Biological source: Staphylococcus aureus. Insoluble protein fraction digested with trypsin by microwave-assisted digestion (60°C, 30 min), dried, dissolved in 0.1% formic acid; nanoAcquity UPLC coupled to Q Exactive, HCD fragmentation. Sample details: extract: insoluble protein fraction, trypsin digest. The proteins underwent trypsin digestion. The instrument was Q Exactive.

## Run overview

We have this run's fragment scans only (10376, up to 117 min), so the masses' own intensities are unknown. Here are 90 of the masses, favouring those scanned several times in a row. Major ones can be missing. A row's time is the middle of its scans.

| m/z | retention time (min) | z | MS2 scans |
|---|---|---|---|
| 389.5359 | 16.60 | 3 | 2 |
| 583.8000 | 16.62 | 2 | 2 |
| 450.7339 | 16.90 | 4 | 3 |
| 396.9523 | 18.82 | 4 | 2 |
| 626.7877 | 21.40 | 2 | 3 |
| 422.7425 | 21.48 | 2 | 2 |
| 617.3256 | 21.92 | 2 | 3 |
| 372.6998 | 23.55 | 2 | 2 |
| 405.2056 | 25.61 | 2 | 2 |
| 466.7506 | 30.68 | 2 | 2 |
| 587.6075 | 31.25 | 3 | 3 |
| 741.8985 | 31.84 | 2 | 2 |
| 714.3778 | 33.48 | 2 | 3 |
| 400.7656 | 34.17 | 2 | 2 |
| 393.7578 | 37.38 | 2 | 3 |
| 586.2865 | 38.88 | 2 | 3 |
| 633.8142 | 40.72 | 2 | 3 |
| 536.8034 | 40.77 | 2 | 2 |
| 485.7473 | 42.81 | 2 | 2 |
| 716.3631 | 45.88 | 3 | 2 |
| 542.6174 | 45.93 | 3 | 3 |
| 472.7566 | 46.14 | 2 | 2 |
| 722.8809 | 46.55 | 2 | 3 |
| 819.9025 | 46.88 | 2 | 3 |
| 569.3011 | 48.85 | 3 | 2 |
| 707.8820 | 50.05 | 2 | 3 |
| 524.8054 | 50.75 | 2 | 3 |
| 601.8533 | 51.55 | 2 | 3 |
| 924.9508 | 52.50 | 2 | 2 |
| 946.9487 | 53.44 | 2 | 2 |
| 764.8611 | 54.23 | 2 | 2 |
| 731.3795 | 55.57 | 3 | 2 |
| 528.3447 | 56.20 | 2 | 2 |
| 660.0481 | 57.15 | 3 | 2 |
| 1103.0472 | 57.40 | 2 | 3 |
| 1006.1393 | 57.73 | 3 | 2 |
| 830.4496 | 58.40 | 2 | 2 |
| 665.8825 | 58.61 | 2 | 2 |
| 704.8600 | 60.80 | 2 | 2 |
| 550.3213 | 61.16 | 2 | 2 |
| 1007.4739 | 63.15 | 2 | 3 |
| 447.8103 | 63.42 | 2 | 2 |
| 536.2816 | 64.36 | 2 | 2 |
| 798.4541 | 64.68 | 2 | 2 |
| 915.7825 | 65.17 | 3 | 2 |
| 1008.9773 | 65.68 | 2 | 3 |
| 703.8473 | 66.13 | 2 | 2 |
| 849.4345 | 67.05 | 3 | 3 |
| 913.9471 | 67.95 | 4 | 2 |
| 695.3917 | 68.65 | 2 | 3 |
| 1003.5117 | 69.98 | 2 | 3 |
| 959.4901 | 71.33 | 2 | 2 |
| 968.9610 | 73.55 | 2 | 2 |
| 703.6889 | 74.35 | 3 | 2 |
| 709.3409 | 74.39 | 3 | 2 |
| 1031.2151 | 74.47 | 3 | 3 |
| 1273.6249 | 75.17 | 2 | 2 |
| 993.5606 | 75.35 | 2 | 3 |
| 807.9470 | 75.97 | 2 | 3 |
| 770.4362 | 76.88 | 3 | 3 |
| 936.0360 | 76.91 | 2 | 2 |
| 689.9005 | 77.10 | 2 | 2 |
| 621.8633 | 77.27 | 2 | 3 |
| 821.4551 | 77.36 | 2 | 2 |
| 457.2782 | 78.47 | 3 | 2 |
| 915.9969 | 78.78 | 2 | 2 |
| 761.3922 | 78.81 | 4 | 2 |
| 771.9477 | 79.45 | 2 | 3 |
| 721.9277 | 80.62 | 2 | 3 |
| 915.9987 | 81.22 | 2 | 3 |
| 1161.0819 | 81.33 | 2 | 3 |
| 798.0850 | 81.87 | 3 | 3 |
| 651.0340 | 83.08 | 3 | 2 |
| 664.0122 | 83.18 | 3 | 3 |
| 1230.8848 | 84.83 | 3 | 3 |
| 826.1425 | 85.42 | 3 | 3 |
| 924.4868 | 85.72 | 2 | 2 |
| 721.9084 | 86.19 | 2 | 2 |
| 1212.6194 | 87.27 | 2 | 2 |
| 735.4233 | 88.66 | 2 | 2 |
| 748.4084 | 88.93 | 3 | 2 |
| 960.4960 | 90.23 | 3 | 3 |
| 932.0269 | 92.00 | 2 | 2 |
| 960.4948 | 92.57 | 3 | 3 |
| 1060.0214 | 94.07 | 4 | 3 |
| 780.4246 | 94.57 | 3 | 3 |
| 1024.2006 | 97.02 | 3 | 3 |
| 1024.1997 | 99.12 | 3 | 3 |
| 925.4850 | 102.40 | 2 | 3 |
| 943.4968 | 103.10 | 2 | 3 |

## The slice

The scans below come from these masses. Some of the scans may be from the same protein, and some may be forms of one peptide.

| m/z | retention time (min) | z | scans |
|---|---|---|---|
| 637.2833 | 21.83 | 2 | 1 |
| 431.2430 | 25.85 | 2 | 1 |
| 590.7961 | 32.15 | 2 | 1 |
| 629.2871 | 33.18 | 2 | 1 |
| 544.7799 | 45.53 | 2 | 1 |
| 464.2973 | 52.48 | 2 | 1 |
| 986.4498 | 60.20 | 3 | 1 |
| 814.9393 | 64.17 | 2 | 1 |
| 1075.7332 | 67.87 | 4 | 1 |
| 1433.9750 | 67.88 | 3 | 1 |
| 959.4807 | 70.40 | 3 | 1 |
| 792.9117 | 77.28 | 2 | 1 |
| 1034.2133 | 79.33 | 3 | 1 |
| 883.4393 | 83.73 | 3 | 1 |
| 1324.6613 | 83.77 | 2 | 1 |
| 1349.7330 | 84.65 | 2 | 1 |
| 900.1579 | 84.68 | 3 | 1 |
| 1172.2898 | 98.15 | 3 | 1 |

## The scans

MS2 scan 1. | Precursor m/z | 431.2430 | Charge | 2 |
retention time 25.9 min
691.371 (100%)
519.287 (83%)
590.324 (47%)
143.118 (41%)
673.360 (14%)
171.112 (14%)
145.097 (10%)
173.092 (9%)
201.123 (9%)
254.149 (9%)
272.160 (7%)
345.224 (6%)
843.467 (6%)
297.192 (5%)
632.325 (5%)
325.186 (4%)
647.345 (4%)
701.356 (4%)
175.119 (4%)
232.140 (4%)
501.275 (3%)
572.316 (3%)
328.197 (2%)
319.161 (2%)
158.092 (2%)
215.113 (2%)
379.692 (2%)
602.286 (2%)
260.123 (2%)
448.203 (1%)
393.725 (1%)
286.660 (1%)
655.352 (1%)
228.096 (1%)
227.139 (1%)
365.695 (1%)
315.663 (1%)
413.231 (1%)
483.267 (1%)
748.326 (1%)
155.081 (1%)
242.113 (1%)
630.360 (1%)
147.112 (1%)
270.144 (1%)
Peptide: GITASSLGR (0.99)
Peak labels: 175.119 (y1 +R), 232.140 (y2 +G), 345.224 (y3 +L), 519.287 (y5 +SS), 590.324 (y6 +A), 691.371 (y7 +T), 171.112 (b2 +GI), 272.160 (b3 +T), 158.092 (y1-17), 215.113 (y2-17), 328.197 (y3-17), 501.275 (y5-18), 572.316 (y6-18), 286.660 (y6-18^2+), 673.360 (y7-18), 393.725 (y8-18^2+), 254.149 (b3-18), 325.186 (b4-18), 143.118 (a2), 145.097 (int(TA-28)), 155.081 (int(TA-18)), 173.092 (int(TA)), 201.123 (int(SL)), 242.113 (int(TAS-18)), 260.123 (int(TAS))

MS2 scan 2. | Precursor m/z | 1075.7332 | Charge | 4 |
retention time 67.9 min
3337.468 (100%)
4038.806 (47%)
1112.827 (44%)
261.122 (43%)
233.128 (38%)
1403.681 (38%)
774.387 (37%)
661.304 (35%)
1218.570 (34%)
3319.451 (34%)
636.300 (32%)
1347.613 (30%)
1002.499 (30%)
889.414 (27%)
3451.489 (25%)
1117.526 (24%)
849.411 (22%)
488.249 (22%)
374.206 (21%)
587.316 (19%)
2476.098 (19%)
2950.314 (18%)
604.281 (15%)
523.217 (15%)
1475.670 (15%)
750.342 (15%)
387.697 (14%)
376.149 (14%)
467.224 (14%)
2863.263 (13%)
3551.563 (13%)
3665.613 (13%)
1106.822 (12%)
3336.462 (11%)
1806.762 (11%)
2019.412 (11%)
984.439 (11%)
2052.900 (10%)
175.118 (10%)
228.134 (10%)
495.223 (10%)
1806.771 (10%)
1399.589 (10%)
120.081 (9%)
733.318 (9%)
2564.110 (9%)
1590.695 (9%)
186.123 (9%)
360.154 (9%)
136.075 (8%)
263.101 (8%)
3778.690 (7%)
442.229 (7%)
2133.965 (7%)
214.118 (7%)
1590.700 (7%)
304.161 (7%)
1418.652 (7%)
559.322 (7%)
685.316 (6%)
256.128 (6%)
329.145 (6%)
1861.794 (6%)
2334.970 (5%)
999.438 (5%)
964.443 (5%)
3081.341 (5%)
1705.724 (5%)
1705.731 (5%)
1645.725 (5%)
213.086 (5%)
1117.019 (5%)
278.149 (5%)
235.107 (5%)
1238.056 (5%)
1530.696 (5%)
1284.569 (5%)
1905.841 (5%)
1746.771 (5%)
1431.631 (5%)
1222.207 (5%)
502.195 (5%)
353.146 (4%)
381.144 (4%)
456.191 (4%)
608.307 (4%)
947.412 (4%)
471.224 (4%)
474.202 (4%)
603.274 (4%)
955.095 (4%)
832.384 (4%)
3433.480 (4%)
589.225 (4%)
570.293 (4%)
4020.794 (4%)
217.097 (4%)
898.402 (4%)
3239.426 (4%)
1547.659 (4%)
Peptide: FDPYLNVDPGTMSPYQHGEVFVTDDGAETDLDLGHYER (0.99)
Peak labels: 175.118 (y1 +R), 304.161 (y2 +E), 467.224 (y3 +Y), 604.281 (y4 +H), 661.304 (y5 +G), 774.387 (y6 +L), 387.697 (y6^2+), 889.414 (y7 +D), 1002.499 (y8 +L), 1117.526 (y9 +D), 1218.570 (y10 +T), 1347.613 (y11 +E), 1418.652 (y12 +A), 1475.670 (y13 +G), 1590.700 (y14 +D), 1705.731 (y15 +D), 1806.771 (y16 +T), 1905.841 (y17 +V), 2052.900 (y18 +F), 1238.056 (y22^2+), 2863.263 (y25 +PYQ), 955.095 (y25^3+), 2950.314 (y26 +S), 3081.341 (y27 +M), 3239.426 (y29 +GT), 3336.462 (y30 +P), 1112.827 (y30^3+), 3451.489 (y31 +D), 1222.207 (y33^3+ +NV), 2019.412 (y36^2+ +PYL), 263.101 (b2 +FD), 360.154 (b3 +P), 523.217 (b4 +Y), 636.300 (b5 +L), 750.342 (b6 +N), 849.411 (b7 +V), 964.443 (b8 +D), 2133.965 (y19-18), 3319.451 (y30-17), 3433.480 (y31-18), 4020.794 (y36-17), 733.318 (b6-17), 832.384 (b7-17), 947.412 (b8-17), 235.107 (a2), 495.223 (a4), 608.307 (a5), 186.123 (int(NV-28)), 213.086 (int(DP)), 214.118 (int(NV)), 228.134 (int(LN)), 233.128 (int(PY-28)), 256.128 (int(PGT)), 261.122 (int(PY)), 329.145 (int(NVD)), 374.206 (int(PYL)), 376.149 (int(DPY)), 442.229 (int(LNVD)), 474.202 (int(PGTMS)), 488.249 (int(PYLN)), 587.316 (int(PYLNV)), 120.081 (immonium F), 136.075 (immonium Y)

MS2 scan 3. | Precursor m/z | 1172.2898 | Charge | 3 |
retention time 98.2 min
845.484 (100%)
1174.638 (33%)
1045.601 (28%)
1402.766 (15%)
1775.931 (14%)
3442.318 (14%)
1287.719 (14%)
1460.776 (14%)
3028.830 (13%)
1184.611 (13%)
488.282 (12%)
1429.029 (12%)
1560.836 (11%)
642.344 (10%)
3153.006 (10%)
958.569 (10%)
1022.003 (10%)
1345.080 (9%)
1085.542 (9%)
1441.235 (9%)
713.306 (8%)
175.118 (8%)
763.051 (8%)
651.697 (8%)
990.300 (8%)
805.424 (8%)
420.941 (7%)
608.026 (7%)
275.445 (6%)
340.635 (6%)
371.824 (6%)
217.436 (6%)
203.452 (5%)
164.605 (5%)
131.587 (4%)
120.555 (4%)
Peptide: LLLAGESTNADVVITEIGGTTGDIESLPFIEAIR (0.90)
Peak labels: 175.118 (y1 +R), 488.282 (y4 +EAI), 845.484 (y7 +PFI), 958.569 (y8 +L), 1045.601 (y9 +S), 1174.638 (y10 +E), 1287.719 (y11 +I), 1402.766 (y12 +D), 1560.836 (y14 +TG), 1775.931 (y17 +GGT), 1085.542 (b11), 1184.611 (b12 +V)

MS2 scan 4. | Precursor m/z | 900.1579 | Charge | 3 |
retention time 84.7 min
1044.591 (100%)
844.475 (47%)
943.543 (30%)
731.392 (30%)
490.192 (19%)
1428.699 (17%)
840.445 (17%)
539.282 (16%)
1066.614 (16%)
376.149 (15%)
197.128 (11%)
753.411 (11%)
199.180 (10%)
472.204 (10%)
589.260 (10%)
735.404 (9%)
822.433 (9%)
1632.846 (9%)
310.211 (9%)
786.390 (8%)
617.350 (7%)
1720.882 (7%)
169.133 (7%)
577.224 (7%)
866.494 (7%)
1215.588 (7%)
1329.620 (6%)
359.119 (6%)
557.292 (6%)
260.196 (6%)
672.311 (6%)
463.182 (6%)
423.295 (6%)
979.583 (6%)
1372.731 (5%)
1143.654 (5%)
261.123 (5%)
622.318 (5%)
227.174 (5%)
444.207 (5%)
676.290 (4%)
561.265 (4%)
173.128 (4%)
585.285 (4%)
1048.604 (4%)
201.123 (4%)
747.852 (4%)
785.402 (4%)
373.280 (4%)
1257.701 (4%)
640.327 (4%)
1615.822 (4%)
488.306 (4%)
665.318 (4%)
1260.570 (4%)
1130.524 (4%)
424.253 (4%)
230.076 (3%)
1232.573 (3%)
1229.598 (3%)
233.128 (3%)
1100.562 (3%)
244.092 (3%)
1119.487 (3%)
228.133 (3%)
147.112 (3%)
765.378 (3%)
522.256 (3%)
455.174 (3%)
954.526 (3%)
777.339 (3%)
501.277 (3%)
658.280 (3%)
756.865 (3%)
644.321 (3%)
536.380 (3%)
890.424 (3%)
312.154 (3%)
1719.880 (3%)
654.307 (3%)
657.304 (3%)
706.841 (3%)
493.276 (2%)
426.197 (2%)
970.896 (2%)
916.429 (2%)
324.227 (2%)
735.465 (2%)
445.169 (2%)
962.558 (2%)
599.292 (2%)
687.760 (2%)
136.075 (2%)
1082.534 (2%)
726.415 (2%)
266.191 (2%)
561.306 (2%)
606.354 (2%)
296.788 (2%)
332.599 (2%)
Peptide: LIPVLNDTLSPYDNVTVINEDILK (0.99)
Peak labels: 147.112 (y1 +K), 260.196 (y2 +L), 373.280 (y3 +I), 488.306 (y4 +D), 617.350 (y5 +E), 731.392 (y6 +N), 844.475 (y7 +I), 943.543 (y8 +V), 1044.591 (y9 +T), 1143.654 (y10 +V), 1257.701 (y11 +N), 1372.731 (y12 +D), 1632.846 (y14 +PY), 1719.880 (y15 +S), 227.174 (b2 +LI), 324.227 (b3 +P), 423.295 (b4 +V), 536.380 (b5 +L), 866.494 (b8 +NDT), 979.583 (b9 +L), 1066.614 (b10 +S), 1615.822 (y14-17), 962.558 (b9-17), 1048.604 (b10-18), 199.180 (a2), 169.133 (int(PV-28)), 173.128 (int(LS-28)), 197.128 (int(PV)), 201.123 (int(LS)), 228.133 (int(LN)), 230.076 (int(ND)), 233.128 (int(PY-28)), 244.092 (int(NE)), 261.123 (int(PY)), 310.211 (int(IPV)), 359.119 (int(NED)), 376.149 (int(PYD)), 424.253 (int(PVLN)), 444.207 (int(LNDT)), 463.182 (int(SPYD)), 472.204 (int(INED)), 490.192 (int(PYDN)), 539.282 (int(PVLND)), 589.260 (int(PYDNV)), 640.327 (int(PVLNDT)), 136.075 (immonium Y)

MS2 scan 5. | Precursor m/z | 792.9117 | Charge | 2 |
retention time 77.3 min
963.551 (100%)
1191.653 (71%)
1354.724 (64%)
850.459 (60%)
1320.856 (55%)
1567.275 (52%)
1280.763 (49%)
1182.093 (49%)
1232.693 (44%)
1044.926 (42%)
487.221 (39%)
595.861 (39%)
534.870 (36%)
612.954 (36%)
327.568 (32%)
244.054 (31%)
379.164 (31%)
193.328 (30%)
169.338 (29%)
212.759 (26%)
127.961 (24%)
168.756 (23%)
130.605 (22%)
Peptide: TEYDLLYLLAENK (0.90)
Peak labels: 850.459 (y7), 963.551 (y8 +L), 1191.653 (y10 +DL), 1354.724 (y11 +Y)

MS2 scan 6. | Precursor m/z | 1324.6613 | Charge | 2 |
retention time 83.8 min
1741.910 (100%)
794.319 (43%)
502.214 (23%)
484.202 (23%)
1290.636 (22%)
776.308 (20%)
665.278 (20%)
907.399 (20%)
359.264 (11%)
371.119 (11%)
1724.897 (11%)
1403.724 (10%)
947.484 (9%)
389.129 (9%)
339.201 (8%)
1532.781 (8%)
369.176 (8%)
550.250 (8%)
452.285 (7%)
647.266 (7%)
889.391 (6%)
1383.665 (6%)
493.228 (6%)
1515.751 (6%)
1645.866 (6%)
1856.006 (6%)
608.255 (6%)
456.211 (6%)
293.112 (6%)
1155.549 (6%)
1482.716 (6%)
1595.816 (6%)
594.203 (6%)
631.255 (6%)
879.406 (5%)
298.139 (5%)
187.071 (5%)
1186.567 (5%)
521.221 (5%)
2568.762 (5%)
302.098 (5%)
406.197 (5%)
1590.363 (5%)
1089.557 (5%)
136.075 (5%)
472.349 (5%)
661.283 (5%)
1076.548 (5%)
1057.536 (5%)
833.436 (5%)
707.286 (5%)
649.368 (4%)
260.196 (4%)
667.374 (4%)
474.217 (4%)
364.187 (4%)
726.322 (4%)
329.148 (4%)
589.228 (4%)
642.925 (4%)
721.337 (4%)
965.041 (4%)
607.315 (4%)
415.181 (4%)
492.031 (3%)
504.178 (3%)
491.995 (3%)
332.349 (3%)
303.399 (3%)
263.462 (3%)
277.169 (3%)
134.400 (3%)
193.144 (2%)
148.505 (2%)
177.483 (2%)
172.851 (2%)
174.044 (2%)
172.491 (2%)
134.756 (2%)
Peptide: DADSLYEIPLQLSQQNMDDIVIK (0.99)
Peak labels: 260.196 (y2 +IK), 359.264 (y3 +V), 472.349 (y4 +I), 833.436 (y7 +MDD), 947.484 (y8 +N), 1290.636 (y11 +SQQ), 1403.724 (y12 +L), 1741.910 (y15 +PLQ), 187.071 (b2 +DA), 302.098 (b3 +D), 389.129 (b4 +S), 502.214 (b5 +L), 665.278 (b6 +Y), 794.319 (b7 +E), 907.399 (b8 +I), 1057.536 (y9-18), 1186.567 (y10-17), 1724.897 (y15-17), 371.119 (b4-18), 484.202 (b5-18), 647.266 (b6-18), 776.308 (b7-18), 889.391 (b8-18), 474.217 (a5), 879.406 (a8), 293.112 (int(YE)), 339.201 (int(PLQ)), 364.187 (int(SLY)), 406.197 (int(LYE)), 452.285 (int(IPLQ)), 493.228 (int(SLYE)), 667.374 (int(PLQLSQ)), 136.075 (immonium Y)

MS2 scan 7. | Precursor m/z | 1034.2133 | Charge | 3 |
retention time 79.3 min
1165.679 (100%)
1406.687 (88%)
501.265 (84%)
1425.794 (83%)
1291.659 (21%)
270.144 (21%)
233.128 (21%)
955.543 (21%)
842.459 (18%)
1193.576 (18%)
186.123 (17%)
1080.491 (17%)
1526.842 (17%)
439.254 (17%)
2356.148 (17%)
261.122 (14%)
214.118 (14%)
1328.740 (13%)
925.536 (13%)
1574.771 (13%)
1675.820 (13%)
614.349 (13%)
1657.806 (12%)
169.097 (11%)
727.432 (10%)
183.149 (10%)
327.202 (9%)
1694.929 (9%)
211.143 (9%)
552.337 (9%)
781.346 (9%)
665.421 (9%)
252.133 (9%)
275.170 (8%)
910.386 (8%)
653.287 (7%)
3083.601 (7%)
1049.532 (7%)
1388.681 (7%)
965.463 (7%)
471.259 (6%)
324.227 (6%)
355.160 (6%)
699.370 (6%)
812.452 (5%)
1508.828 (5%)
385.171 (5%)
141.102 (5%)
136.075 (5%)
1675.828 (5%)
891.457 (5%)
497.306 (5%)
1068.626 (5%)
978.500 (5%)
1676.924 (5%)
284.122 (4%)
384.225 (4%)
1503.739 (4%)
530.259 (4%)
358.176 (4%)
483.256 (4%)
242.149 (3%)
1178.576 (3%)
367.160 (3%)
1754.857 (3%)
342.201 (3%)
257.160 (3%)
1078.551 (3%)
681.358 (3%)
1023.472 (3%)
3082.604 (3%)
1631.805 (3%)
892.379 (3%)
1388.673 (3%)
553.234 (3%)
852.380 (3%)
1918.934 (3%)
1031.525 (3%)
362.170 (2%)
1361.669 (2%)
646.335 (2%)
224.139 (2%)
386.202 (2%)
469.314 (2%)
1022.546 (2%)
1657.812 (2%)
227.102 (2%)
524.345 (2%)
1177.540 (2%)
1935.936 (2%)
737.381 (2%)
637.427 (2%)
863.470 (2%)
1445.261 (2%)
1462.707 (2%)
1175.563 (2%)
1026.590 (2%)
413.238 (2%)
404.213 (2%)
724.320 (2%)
Peptide: NVLGLEGAHSAELDPATPYPIIDLLPEQK (0.99)
Peak labels: 275.170 (y2 +QK), 404.213 (y3 +E), 501.265 (y4 +P), 614.349 (y5 +L), 727.432 (y6 +L), 842.459 (y7 +D), 955.543 (y8 +I), 1068.626 (y9 +I), 1165.679 (y10 +P), 1328.740 (y11 +Y), 1425.794 (y12 +P), 1526.842 (y13 +T), 1694.929 (y15 +PA), 214.118 (b2 +NV), 327.202 (b3 +L), 384.225 (b4 +G), 497.306 (b5 +L), 891.457 (b9), 978.500 (b10 +S), 1049.532 (b11 +A), 1178.576 (b12 +E), 1291.659 (b13 +L), 646.335 (b13^2+), 1406.687 (b14 +D), 1503.739 (b15 +P), 1574.771 (b16 +A), 1675.828 (b17 +T), 1935.936 (b19 +PY), 257.160 (y2-18), 386.202 (y3-18), 483.256 (y4-18), 1508.828 (y13-18), 1676.924 (y15-18), 737.381 (b8-17), 1031.525 (b11-18), 1388.681 (b14-18), 1657.812 (b17-18), 1754.857 (b18-18), 186.123 (a2), 469.314 (a5), 863.470 (a9), 141.102 (int(PA-28)), 169.097 (int(PA)), 183.149 (int(PI-28)), 211.143 (int(PI)), 227.102 (int(PE)), 233.128 (int(PY-28)), 252.133 (int(PAT-18)), 261.122 (int(PY)), 270.144 (int(PAT)), 284.122 (int(DPA)), 324.227 (int(PII)), 342.201 (int(IID)), 355.160 (int(PEQ)), 358.176 (int(PYP)), 362.170 (int(TPY)), 385.171 (int(DPAT)), 413.238 (int(LGLE)), 439.254 (int(PIID)), 471.259 (int(PYPI)), 530.259 (int(PATPY)), 552.337 (int(PIIDL)), 665.421 (int(PIIDLL)), 699.370 (int(PYPIID)), 136.075 (immonium Y)

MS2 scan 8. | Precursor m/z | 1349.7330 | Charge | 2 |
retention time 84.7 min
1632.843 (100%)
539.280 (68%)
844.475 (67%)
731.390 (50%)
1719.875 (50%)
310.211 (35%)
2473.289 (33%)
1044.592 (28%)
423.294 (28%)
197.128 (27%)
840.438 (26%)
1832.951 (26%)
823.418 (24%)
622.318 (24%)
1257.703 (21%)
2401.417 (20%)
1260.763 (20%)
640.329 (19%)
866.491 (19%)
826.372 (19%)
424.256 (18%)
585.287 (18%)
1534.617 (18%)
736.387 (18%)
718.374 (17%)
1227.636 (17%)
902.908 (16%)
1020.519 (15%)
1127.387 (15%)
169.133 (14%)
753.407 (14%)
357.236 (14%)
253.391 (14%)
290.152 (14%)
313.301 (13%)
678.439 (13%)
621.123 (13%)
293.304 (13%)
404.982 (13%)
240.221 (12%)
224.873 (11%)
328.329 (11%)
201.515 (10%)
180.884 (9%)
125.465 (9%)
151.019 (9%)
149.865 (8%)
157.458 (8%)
Same neutral mass as scan 4, at another charge and at about the same time. Shared peaks include scan 4's b4, b8, y6, y7, y9, y11, y14 and y15.
Peptide: LIPVLNDTLSPYDNVTVINEDILK (0.90)
Peak labels: 731.390 (y6), 844.475 (y7 +I), 1044.592 (y9 +TV), 1257.703 (y11 +NV), 1632.843 (y14 +PYD), 1719.875 (y15 +S), 1832.951 (y16 +L), 423.294 (b4), 866.491 (b8), 1227.636 (y22-18^2+), 310.211 (int(IPV)), 424.256 (int(PVLN)), 539.280 (int(PVLND)), 640.329 (int(PVLNDT))

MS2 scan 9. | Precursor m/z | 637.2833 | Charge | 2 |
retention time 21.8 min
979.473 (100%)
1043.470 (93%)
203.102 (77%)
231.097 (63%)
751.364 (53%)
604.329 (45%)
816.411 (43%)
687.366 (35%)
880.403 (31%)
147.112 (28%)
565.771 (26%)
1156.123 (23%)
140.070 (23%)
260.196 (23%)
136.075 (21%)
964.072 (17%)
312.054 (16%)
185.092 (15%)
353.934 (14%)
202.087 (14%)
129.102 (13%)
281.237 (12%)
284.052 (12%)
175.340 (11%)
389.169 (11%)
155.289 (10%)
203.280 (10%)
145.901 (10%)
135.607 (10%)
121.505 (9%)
Peptide: TEYEM[Oxidation]TQDLK (0.99)
Peak labels: 147.112 (y1 +K), 260.196 (y2 +L), 604.329 (y5 +TQD), 751.364 (y6 +M[Oxidation]), 880.403 (y7 +E), 1043.470 (y8 +Y), 231.097 (b2 +TE), 129.102 (y1-18), 687.366 (y6-64), 816.411 (y7-64), 979.473 (y8-64), 203.102 (a2), 136.075 (immonium Y)

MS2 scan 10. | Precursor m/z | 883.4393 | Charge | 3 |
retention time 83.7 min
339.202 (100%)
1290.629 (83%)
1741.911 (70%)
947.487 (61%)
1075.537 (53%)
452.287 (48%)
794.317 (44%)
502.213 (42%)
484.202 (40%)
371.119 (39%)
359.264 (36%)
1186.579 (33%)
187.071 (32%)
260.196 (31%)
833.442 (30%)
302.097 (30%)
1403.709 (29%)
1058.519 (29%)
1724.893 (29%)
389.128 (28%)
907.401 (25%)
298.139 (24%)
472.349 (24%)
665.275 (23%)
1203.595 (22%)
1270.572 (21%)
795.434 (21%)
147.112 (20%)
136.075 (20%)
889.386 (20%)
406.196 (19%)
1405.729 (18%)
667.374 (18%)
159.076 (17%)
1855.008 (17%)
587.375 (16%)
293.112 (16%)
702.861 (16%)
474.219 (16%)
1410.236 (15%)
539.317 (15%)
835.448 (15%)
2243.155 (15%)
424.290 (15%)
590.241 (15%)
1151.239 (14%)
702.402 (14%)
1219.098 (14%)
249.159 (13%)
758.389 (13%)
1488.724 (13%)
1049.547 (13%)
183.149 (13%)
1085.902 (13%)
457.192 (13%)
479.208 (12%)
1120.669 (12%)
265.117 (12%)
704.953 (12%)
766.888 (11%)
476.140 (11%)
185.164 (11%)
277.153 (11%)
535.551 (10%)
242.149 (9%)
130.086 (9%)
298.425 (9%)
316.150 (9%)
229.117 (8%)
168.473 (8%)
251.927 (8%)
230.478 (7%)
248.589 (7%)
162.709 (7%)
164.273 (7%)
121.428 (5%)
Same neutral mass as scan 6, in a different charge state and at about the same time. Recurring here: scan 6's y2, y3, y4, y7, y8, y11, y12 and y15.
Peptide: DADSLYEIPLQLSQQNMDDIVIK (0.99)
Peak labels: 147.112 (y1 +K), 260.196 (y2 +I), 359.264 (y3 +V), 472.349 (y4 +I), 587.375 (y5 +D), 702.402 (y6 +D), 833.442 (y7 +M), 947.487 (y8 +N), 1075.537 (y9 +Q), 1203.595 (y10 +Q), 1290.629 (y11 +S), 1403.709 (y12 +L), 1741.911 (y15 +PLQ), 1855.008 (y16 +I), 187.071 (b2 +DA), 302.097 (b3 +D), 389.128 (b4 +S), 502.213 (b5 +L), 665.275 (b6 +Y), 794.317 (b7 +E), 907.401 (b8 +I), 130.086 (y1-17), 1058.519 (y9-17), 1186.579 (y10-17), 1724.893 (y15-17), 2243.155 (y19-17), 371.119 (b4-18), 484.202 (b5-18), 889.386 (b8-18), 159.076 (a2), 474.219 (a5), 229.117 (int(DI)), 242.149 (int(LQ)), 249.159 (int(LY-28)), 265.117 (int(YE-28)), 277.153 (int(LY)), 293.112 (int(YE)), 298.139 (int(DSL-18)), 316.150 (int(DSL)), 339.202 (int(PLQ)), 406.196 (int(LYE)), 452.287 (int(IPLQ)), 476.140 (int(NMDD)), 479.208 (int(DSLY)), 539.317 (int(PLQLS)), 667.374 (int(PLQLSQ)), 136.075 (immonium Y)

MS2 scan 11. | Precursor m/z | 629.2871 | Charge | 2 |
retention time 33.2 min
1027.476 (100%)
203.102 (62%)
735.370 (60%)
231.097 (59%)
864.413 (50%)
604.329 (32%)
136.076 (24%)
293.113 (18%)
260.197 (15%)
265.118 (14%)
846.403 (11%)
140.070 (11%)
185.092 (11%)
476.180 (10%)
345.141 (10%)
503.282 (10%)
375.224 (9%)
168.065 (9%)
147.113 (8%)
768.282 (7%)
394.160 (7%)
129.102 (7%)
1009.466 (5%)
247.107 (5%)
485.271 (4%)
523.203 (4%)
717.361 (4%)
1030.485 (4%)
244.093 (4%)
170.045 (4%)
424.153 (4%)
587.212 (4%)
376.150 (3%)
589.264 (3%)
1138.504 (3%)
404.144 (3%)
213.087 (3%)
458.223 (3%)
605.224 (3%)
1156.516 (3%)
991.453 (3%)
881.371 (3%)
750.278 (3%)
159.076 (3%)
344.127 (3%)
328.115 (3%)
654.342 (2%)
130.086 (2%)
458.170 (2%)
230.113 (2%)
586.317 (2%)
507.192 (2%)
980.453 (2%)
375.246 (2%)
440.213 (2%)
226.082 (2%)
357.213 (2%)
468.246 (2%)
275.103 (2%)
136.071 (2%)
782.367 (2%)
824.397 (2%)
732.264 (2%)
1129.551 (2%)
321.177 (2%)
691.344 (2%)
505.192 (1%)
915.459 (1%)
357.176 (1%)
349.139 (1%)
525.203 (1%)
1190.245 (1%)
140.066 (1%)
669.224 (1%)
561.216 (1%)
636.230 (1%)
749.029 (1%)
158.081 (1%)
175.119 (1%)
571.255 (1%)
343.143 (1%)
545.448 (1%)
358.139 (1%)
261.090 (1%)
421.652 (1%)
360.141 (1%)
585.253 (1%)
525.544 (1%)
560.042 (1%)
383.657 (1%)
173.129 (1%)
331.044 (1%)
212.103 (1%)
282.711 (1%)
Compared with scan 9, this peptide measures about 15.99 Da lighter. The peaks in common include that scan's b2, y1, y2 and y5. Shifted by that mass: scan 9's y6 to 735.370, y7 to 864.413, y8 to 1027.476.
Peptide: TEYEMTQDLK (0.99)
Peak labels: 147.113 (y1 +K), 260.197 (y2 +L), 375.224 (y3 +D), 503.282 (y4 +Q), 604.329 (y5 +T), 735.370 (y6 +M), 864.413 (y7 +E), 1027.476 (y8 +Y), 1156.516 (y9 +E), 231.097 (b2 +TE), 394.160 (b3 +Y), 523.203 (b4 +E), 129.102 (y1-18), 130.086 (y1-17), 357.213 (y3-18), 485.271 (y4-18), 586.317 (y5-18), 717.361 (y6-18), 846.403 (y7-18), 1009.466 (y8-18), 1138.504 (y9-18), 213.087 (b2-18), 376.150 (b3-18), 505.192 (b4-18), 636.230 (b5-18), 203.102 (a2), 212.103 (int(TQ-18)), 230.113 (int(TQ)), 244.093 (int(QD)), 261.090 (int(EM)), 265.118 (int(EY-28)), 275.103 (int(EY-18)), 293.113 (int(EY)), 345.141 (int(TQD)), 357.176 (int(QDL)), 424.153 (int(YEM)), 458.223 (int(TQDL)), 476.180 (int(MTQD)), 525.203 (int(YEMT)), 136.076 (immonium Y)

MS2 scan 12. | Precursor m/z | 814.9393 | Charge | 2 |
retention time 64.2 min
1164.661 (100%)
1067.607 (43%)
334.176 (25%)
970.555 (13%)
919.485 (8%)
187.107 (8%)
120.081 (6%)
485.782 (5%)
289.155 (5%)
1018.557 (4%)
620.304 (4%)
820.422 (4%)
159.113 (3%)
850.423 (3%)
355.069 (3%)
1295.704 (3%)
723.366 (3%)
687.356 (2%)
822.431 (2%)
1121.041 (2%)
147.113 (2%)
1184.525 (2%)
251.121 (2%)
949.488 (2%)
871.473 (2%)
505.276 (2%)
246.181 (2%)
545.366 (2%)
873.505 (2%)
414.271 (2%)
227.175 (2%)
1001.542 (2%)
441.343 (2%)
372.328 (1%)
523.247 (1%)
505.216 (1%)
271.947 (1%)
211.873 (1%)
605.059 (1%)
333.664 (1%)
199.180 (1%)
Peptide: SVFMPPPNVDSIVVK (0.99)
Peak labels: 147.113 (y1 +K), 246.181 (y2 +V), 545.366 (y5 +SIV), 873.505 (y8 +NVD), 970.555 (y9 +P), 485.782 (y9^2+), 1067.607 (y10 +P), 1164.661 (y11 +P), 1295.704 (y12 +M), 187.107 (b2 +SV), 334.176 (b3 +F), 159.113 (a2), 505.276 (int(PPPNV)), 523.247 (int(PPNVD)), 620.304 (int(PPPNVD)), 120.081 (immonium F)

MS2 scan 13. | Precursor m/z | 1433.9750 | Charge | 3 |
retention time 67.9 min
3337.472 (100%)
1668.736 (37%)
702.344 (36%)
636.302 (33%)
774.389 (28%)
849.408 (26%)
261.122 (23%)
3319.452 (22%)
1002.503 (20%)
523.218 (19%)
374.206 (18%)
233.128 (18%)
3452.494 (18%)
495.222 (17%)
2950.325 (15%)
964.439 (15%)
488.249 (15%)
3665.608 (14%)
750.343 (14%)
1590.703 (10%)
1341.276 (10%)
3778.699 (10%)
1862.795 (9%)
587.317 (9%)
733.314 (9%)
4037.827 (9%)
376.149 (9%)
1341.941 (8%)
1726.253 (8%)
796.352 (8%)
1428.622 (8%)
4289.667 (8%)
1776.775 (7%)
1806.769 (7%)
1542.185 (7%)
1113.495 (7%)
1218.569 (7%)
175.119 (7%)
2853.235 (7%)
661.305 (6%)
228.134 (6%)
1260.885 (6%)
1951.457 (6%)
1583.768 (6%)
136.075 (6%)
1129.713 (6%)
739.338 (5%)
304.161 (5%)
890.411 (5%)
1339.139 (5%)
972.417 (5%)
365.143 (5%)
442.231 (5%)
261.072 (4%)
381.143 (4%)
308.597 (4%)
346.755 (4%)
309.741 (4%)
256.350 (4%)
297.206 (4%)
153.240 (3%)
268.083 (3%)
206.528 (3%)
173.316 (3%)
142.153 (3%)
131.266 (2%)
Same neutral mass as scan 2, at another charge and at about the same time. Shared peaks include that scan's y2, y5, y6, y8, y10, y14, y16 and y26.
Peptide: FDPYLNVDPGTMSPYQHGEVFVTDDGAETDLDLGHYER (0.90)
Peak labels: 175.119 (y1 +R), 304.161 (y2 +E), 661.305 (y5 +GHY), 774.389 (y6 +L), 1002.503 (y8 +LD), 1218.569 (y10 +TD), 1590.703 (y14), 1806.769 (y16 +TD), 2950.325 (y26), 1668.736 (y30^2+), 1726.253 (y31^2+ +D), 4037.827 (y36), 523.218 (b4), 636.302 (b5 +L), 750.343 (b6 +N), 849.408 (b7 +V), 964.439 (b8 +D), 3319.452 (y30-17), 733.314 (b6-17), 495.222 (a4), 374.206 (int(PYL)), 376.149 (int(DPY)), 442.231 (int(LNVD)), 488.249 (int(PYLN)), 587.317 (int(PYLNV)), 702.344 (int(PYLNVD)), 136.075 (immonium Y)

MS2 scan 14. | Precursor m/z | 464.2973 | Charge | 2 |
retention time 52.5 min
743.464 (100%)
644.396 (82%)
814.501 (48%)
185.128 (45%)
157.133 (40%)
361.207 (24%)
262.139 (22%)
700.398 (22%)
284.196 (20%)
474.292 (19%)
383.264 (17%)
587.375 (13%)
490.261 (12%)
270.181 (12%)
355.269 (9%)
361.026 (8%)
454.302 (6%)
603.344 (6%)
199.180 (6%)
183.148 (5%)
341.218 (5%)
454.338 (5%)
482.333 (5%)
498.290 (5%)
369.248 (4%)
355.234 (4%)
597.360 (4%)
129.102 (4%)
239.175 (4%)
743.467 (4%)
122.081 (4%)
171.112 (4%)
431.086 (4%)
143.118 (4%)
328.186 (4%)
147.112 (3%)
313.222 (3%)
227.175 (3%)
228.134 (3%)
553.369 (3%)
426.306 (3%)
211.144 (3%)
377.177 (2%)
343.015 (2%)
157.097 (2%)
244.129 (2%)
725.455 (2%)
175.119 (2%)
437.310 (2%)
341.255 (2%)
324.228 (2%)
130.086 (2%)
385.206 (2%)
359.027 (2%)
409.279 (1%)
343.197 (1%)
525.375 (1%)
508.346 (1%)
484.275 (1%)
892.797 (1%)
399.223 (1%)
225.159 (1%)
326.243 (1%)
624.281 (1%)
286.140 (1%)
Peptide: LAVGLLVDK (0.99)
Peak labels: 147.112 (y1 +K), 262.139 (y2 +D), 361.207 (y3 +V), 474.292 (y4 +L), 587.375 (y5 +L), 644.396 (y6 +G), 743.467 (y7 +V), 814.501 (y8 +A), 185.128 (b2 +LA), 284.196 (b3 +V), 341.218 (b4 +G), 454.302 (b5 +L), 129.102 (y1-18), 130.086 (y1-17), 244.129 (y2-18), 343.197 (y3-18), 725.455 (y7-18), 157.133 (a2), 313.222 (a4), 426.306 (a5), 143.118 (int(AV-28)), 157.097 (int(VG)), 171.112 (int(AV)), 199.180 (int(LL-28)), 227.175 (int(LL)), 228.134 (int(AVG)), 270.181 (int(VGL)), 326.243 (int(LLV)), 328.186 (int(LVD)), 383.264 (int(VGLL))

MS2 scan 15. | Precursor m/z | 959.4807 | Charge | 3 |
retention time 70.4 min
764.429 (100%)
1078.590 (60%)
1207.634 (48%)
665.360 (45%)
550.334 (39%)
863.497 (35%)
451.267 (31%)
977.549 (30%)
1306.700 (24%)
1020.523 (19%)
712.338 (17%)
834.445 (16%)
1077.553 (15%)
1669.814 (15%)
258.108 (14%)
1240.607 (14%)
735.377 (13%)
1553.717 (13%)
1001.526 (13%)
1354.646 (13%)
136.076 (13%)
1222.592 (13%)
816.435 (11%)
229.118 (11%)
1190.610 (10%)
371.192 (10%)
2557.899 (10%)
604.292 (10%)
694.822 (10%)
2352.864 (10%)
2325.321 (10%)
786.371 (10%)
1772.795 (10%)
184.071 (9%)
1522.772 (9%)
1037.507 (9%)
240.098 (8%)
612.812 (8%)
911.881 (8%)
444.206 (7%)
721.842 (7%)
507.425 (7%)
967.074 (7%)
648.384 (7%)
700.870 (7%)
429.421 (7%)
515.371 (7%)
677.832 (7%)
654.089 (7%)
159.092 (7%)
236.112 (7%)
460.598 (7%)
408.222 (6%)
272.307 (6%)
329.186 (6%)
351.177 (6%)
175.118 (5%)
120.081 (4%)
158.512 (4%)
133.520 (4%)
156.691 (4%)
Peptide: EQILNHVWGYNSEVETNVVDVYIR (0.99)
Peak labels: 175.118 (y1 +R), 451.267 (y3 +YI), 550.334 (y4 +V), 665.360 (y5 +D), 764.429 (y6 +V), 863.497 (y7 +V), 977.549 (y8 +N), 1078.590 (y9 +T), 1207.634 (y10 +E), 1306.700 (y11 +V), 1522.772 (y13 +SE), 258.108 (b2 +EQ), 371.192 (b3 +I), 735.377 (b6 +LNH), 834.445 (b7 +V), 1020.523 (b8 +W), 1077.553 (b9 +G), 1240.607 (b10 +Y), 1354.646 (b11 +N), 677.832 (b11^2+), 1669.814 (b14 +SEV), 1190.610 (y10-17), 240.098 (b2-18), 816.435 (b7-18), 1222.592 (b10-18), 712.338 (b12-18^2+), 1553.717 (b13-17), 229.118 (int(EV)), 351.177 (int(NHV)), 444.206 (int(VETN)), 136.076 (immonium Y), 159.092 (immonium W)

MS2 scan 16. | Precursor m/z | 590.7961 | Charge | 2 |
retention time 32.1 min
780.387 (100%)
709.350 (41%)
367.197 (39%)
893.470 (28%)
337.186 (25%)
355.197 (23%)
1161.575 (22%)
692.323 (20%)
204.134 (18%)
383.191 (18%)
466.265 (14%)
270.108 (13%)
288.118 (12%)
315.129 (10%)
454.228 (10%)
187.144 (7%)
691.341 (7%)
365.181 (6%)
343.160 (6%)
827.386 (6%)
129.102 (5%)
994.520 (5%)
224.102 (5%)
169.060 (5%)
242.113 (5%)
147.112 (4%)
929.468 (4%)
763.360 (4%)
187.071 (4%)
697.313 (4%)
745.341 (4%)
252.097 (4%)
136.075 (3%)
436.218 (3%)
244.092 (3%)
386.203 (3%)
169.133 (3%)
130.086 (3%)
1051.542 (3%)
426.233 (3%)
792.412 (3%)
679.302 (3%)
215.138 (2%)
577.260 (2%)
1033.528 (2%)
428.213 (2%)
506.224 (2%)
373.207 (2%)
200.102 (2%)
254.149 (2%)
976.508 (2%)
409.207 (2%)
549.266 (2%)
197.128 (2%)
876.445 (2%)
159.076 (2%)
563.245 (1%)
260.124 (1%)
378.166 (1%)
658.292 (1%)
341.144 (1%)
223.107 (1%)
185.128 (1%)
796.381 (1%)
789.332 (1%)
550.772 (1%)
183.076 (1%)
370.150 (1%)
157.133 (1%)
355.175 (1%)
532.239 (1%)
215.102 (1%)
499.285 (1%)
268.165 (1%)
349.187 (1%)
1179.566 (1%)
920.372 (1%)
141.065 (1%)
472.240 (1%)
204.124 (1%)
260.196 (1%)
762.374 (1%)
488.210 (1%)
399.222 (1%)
Peptide: EGTLAQDVYGK (0.99)
Peak labels: 147.112 (y1 +K), 204.134 (y2 +G), 367.197 (y3 +Y), 466.265 (y4 +V), 709.350 (y6 +QD), 355.175 (y6^2+), 780.387 (y7 +A), 893.470 (y8 +L), 994.520 (y9 +T), 1051.542 (y10 +G), 187.071 (b2 +EG), 288.118 (b3 +T), 472.240 (b5 +LA), 129.102 (y1-18), 130.086 (y1-17), 349.187 (y3-18), 691.341 (y6-18), 692.323 (y6-17), 762.374 (y7-18), 763.360 (y7-17), 876.445 (y8-17), 976.508 (y9-18), 1033.528 (y10-18), 169.060 (b2-18), 270.108 (b3-18), 383.191 (b4-18), 454.228 (b5-18), 697.313 (b7-18), 796.381 (b8-18), 159.076 (a2), 260.124 (a3), 157.133 (int(LA-28)), 185.128 (int(LA)), 187.144 (int(TL-28)), 197.128 (int(TL-18)), 200.102 (int(AQ)), 215.102 (int(DV)), 215.138 (int(TL)), 244.092 (int(QD)), 315.129 (int(AQD)), 343.160 (int(QDV)), 378.166 (int(DVY)), 428.213 (int(LAQD)), 506.224 (int(QDVY)), 136.075 (immonium Y)

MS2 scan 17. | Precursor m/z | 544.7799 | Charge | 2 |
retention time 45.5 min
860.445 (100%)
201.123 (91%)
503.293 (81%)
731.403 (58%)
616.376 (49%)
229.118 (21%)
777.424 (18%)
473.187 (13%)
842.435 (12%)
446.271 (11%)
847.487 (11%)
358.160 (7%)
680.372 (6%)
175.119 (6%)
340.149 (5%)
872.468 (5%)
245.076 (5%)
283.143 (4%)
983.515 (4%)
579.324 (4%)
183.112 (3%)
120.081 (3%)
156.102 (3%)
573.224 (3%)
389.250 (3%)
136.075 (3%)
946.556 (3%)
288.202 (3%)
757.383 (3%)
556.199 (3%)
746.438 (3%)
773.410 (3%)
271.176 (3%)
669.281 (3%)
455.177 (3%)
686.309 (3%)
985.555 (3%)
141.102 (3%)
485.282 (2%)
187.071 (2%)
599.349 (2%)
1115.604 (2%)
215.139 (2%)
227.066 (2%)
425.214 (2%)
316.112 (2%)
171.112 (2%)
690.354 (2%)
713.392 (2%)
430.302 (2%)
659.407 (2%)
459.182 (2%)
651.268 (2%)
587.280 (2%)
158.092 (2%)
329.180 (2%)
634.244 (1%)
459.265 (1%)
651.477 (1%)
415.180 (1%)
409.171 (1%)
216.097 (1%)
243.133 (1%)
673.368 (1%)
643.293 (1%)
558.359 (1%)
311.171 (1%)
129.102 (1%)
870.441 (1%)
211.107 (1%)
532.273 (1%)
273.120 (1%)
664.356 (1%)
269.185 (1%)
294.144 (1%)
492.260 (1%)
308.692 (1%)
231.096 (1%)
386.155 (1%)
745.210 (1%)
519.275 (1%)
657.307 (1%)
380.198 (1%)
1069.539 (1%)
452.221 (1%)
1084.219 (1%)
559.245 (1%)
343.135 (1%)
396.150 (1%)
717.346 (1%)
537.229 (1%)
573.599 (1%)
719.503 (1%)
Peptide: DIEDLGGTLR (0.90)
Peak labels: 175.119 (y1 +R), 288.202 (y2 +L), 389.250 (y3 +T), 446.271 (y4 +G), 503.293 (y5 +G), 616.376 (y6 +L), 308.692 (y6^2+), 731.403 (y7 +D), 860.445 (y8 +E), 229.118 (b2 +DI), 358.160 (b3 +E), 473.187 (b4 +D), 643.293 (b6 +LG), 158.092 (y1-17), 271.176 (y2-17), 485.282 (y5-18), 599.349 (y6-17), 713.392 (y7-18), 842.435 (y8-18), 211.107 (b2-18), 340.149 (b3-18), 455.177 (b4-18), 201.123 (a2), 171.112 (int(LG)), 215.139 (int(TL)), 216.097 (int(GGT)), 227.066 (int(ED-18)), 243.133 (int(IE)), 245.076 (int(ED)), 329.180 (int(LGGT)), 415.180 (int(EDLG))

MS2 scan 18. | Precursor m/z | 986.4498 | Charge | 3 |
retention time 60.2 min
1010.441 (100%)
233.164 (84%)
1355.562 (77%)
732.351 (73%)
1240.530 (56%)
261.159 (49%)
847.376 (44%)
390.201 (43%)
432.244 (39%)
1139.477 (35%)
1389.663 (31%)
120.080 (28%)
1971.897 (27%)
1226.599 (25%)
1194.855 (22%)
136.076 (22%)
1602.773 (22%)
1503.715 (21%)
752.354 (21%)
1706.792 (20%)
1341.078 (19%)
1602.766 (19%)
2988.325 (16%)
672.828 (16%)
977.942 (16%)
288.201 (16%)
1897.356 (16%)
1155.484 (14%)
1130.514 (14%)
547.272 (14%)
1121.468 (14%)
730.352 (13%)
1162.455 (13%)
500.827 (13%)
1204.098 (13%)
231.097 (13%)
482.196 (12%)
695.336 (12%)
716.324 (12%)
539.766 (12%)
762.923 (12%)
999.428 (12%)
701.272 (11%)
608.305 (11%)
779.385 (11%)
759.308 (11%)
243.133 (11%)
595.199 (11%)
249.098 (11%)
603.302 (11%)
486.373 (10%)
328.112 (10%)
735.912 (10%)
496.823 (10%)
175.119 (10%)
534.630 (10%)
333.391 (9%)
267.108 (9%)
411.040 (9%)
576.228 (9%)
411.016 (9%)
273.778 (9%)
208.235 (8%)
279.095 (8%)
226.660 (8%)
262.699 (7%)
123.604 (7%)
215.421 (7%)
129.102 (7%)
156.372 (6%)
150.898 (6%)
Peptide: FLELELTHENYNVDTEYDGQDGLDK (0.99)
Peak labels: 432.244 (y4), 547.272 (y5 +D), 732.351 (y7 +GQ), 847.376 (y8 +D), 1010.441 (y9 +Y), 1139.477 (y10 +E), 1240.530 (y11 +T), 1355.562 (y12 +D), 261.159 (b2 +FL), 390.201 (b3 +E), 1226.599 (b10), 1389.663 (b11 +Y), 695.336 (b11^2+), 1503.715 (b12 +N), 752.354 (b12^2+), 1602.773 (b13 +V), 129.102 (y1-18), 1121.468 (y10-18), 233.164 (a2), 231.097 (int(TE)), 243.133 (int(LE)), 249.098 (int(HE-18)), 267.108 (int(HE)), 279.095 (int(YD)), 482.196 (int(THEN)), 120.080 (immonium F), 136.076 (immonium Y)

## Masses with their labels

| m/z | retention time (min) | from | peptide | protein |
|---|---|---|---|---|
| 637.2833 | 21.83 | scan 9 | TEYEM[Oxidation]TQDLK | pyrG |
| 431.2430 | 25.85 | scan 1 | GITASSLGR | pyrG |
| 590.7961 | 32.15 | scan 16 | EGTLAQDVYGK | pyrG |
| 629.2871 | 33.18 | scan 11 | TEYEMTQDLK | pyrG |
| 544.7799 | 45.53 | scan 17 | DIEDLGGTLR | pyrG |
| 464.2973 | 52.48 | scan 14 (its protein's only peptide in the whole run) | LAVGLLVDK | ykaA (rests on one peptide) |
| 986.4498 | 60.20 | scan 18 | FLELELTHENYNVDTEYDGQDGLDK | arlR |
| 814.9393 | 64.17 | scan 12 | SVFMPPPNVDSIVVK | rsmA |
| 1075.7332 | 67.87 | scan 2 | FDPYLNVDPGTMSPYQHGEVFVTDDGAETDLDLGHYER | pyrG |
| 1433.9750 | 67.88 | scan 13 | FDPYLNVDPGTMSPYQHGEVFVTDDGAETDLDLGHYER | pyrG |
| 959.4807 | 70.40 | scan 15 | EQILNHVWGYNSEVETNVVDVYIR | arlR |
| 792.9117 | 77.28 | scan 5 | TEYDLLYLLAENK | arlR |
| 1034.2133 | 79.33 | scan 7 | NVLGLEGAHSAELDPATPYPIIDLLPEQK | pyrG |
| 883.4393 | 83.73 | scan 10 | DADSLYEIPLQLSQQNMDDIVIK | pyrG |
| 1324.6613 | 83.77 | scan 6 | DADSLYEIPLQLSQQNMDDIVIK | pyrG |
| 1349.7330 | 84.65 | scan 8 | LIPVLNDTLSPYDNVTVINEDILK | rsmA |
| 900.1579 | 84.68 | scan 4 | LIPVLNDTLSPYDNVTVINEDILK | rsmA |
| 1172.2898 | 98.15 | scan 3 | LLLAGESTNADVVITEIGGTTGDIESLPFIEAIR | pyrG |

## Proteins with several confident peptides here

- Scans 1, 2, 3, 6, 7, 9, 10, 11, 13, 16 and 17: 8 peptides of CTP synthase (pyrG, P65923). These scans cover residues 18-26, 40-77, 126-159, 213-222, 241-263, 395-433 and 443-453 of its 536 residues.
- Scans 4, 8 and 12: 2 peptides of Ribosomal RNA small subunit methyltransferase A (rsmA, Q932G1). These scans cover residues 84-107 and 195-209 of its 297 residues.
- Scans 5, 15 and 18: 3 peptides of Response regulator ArlR (arlR, P0C000). These scans cover residues 16-40, 151-163 and 170-193 of its 219 residues.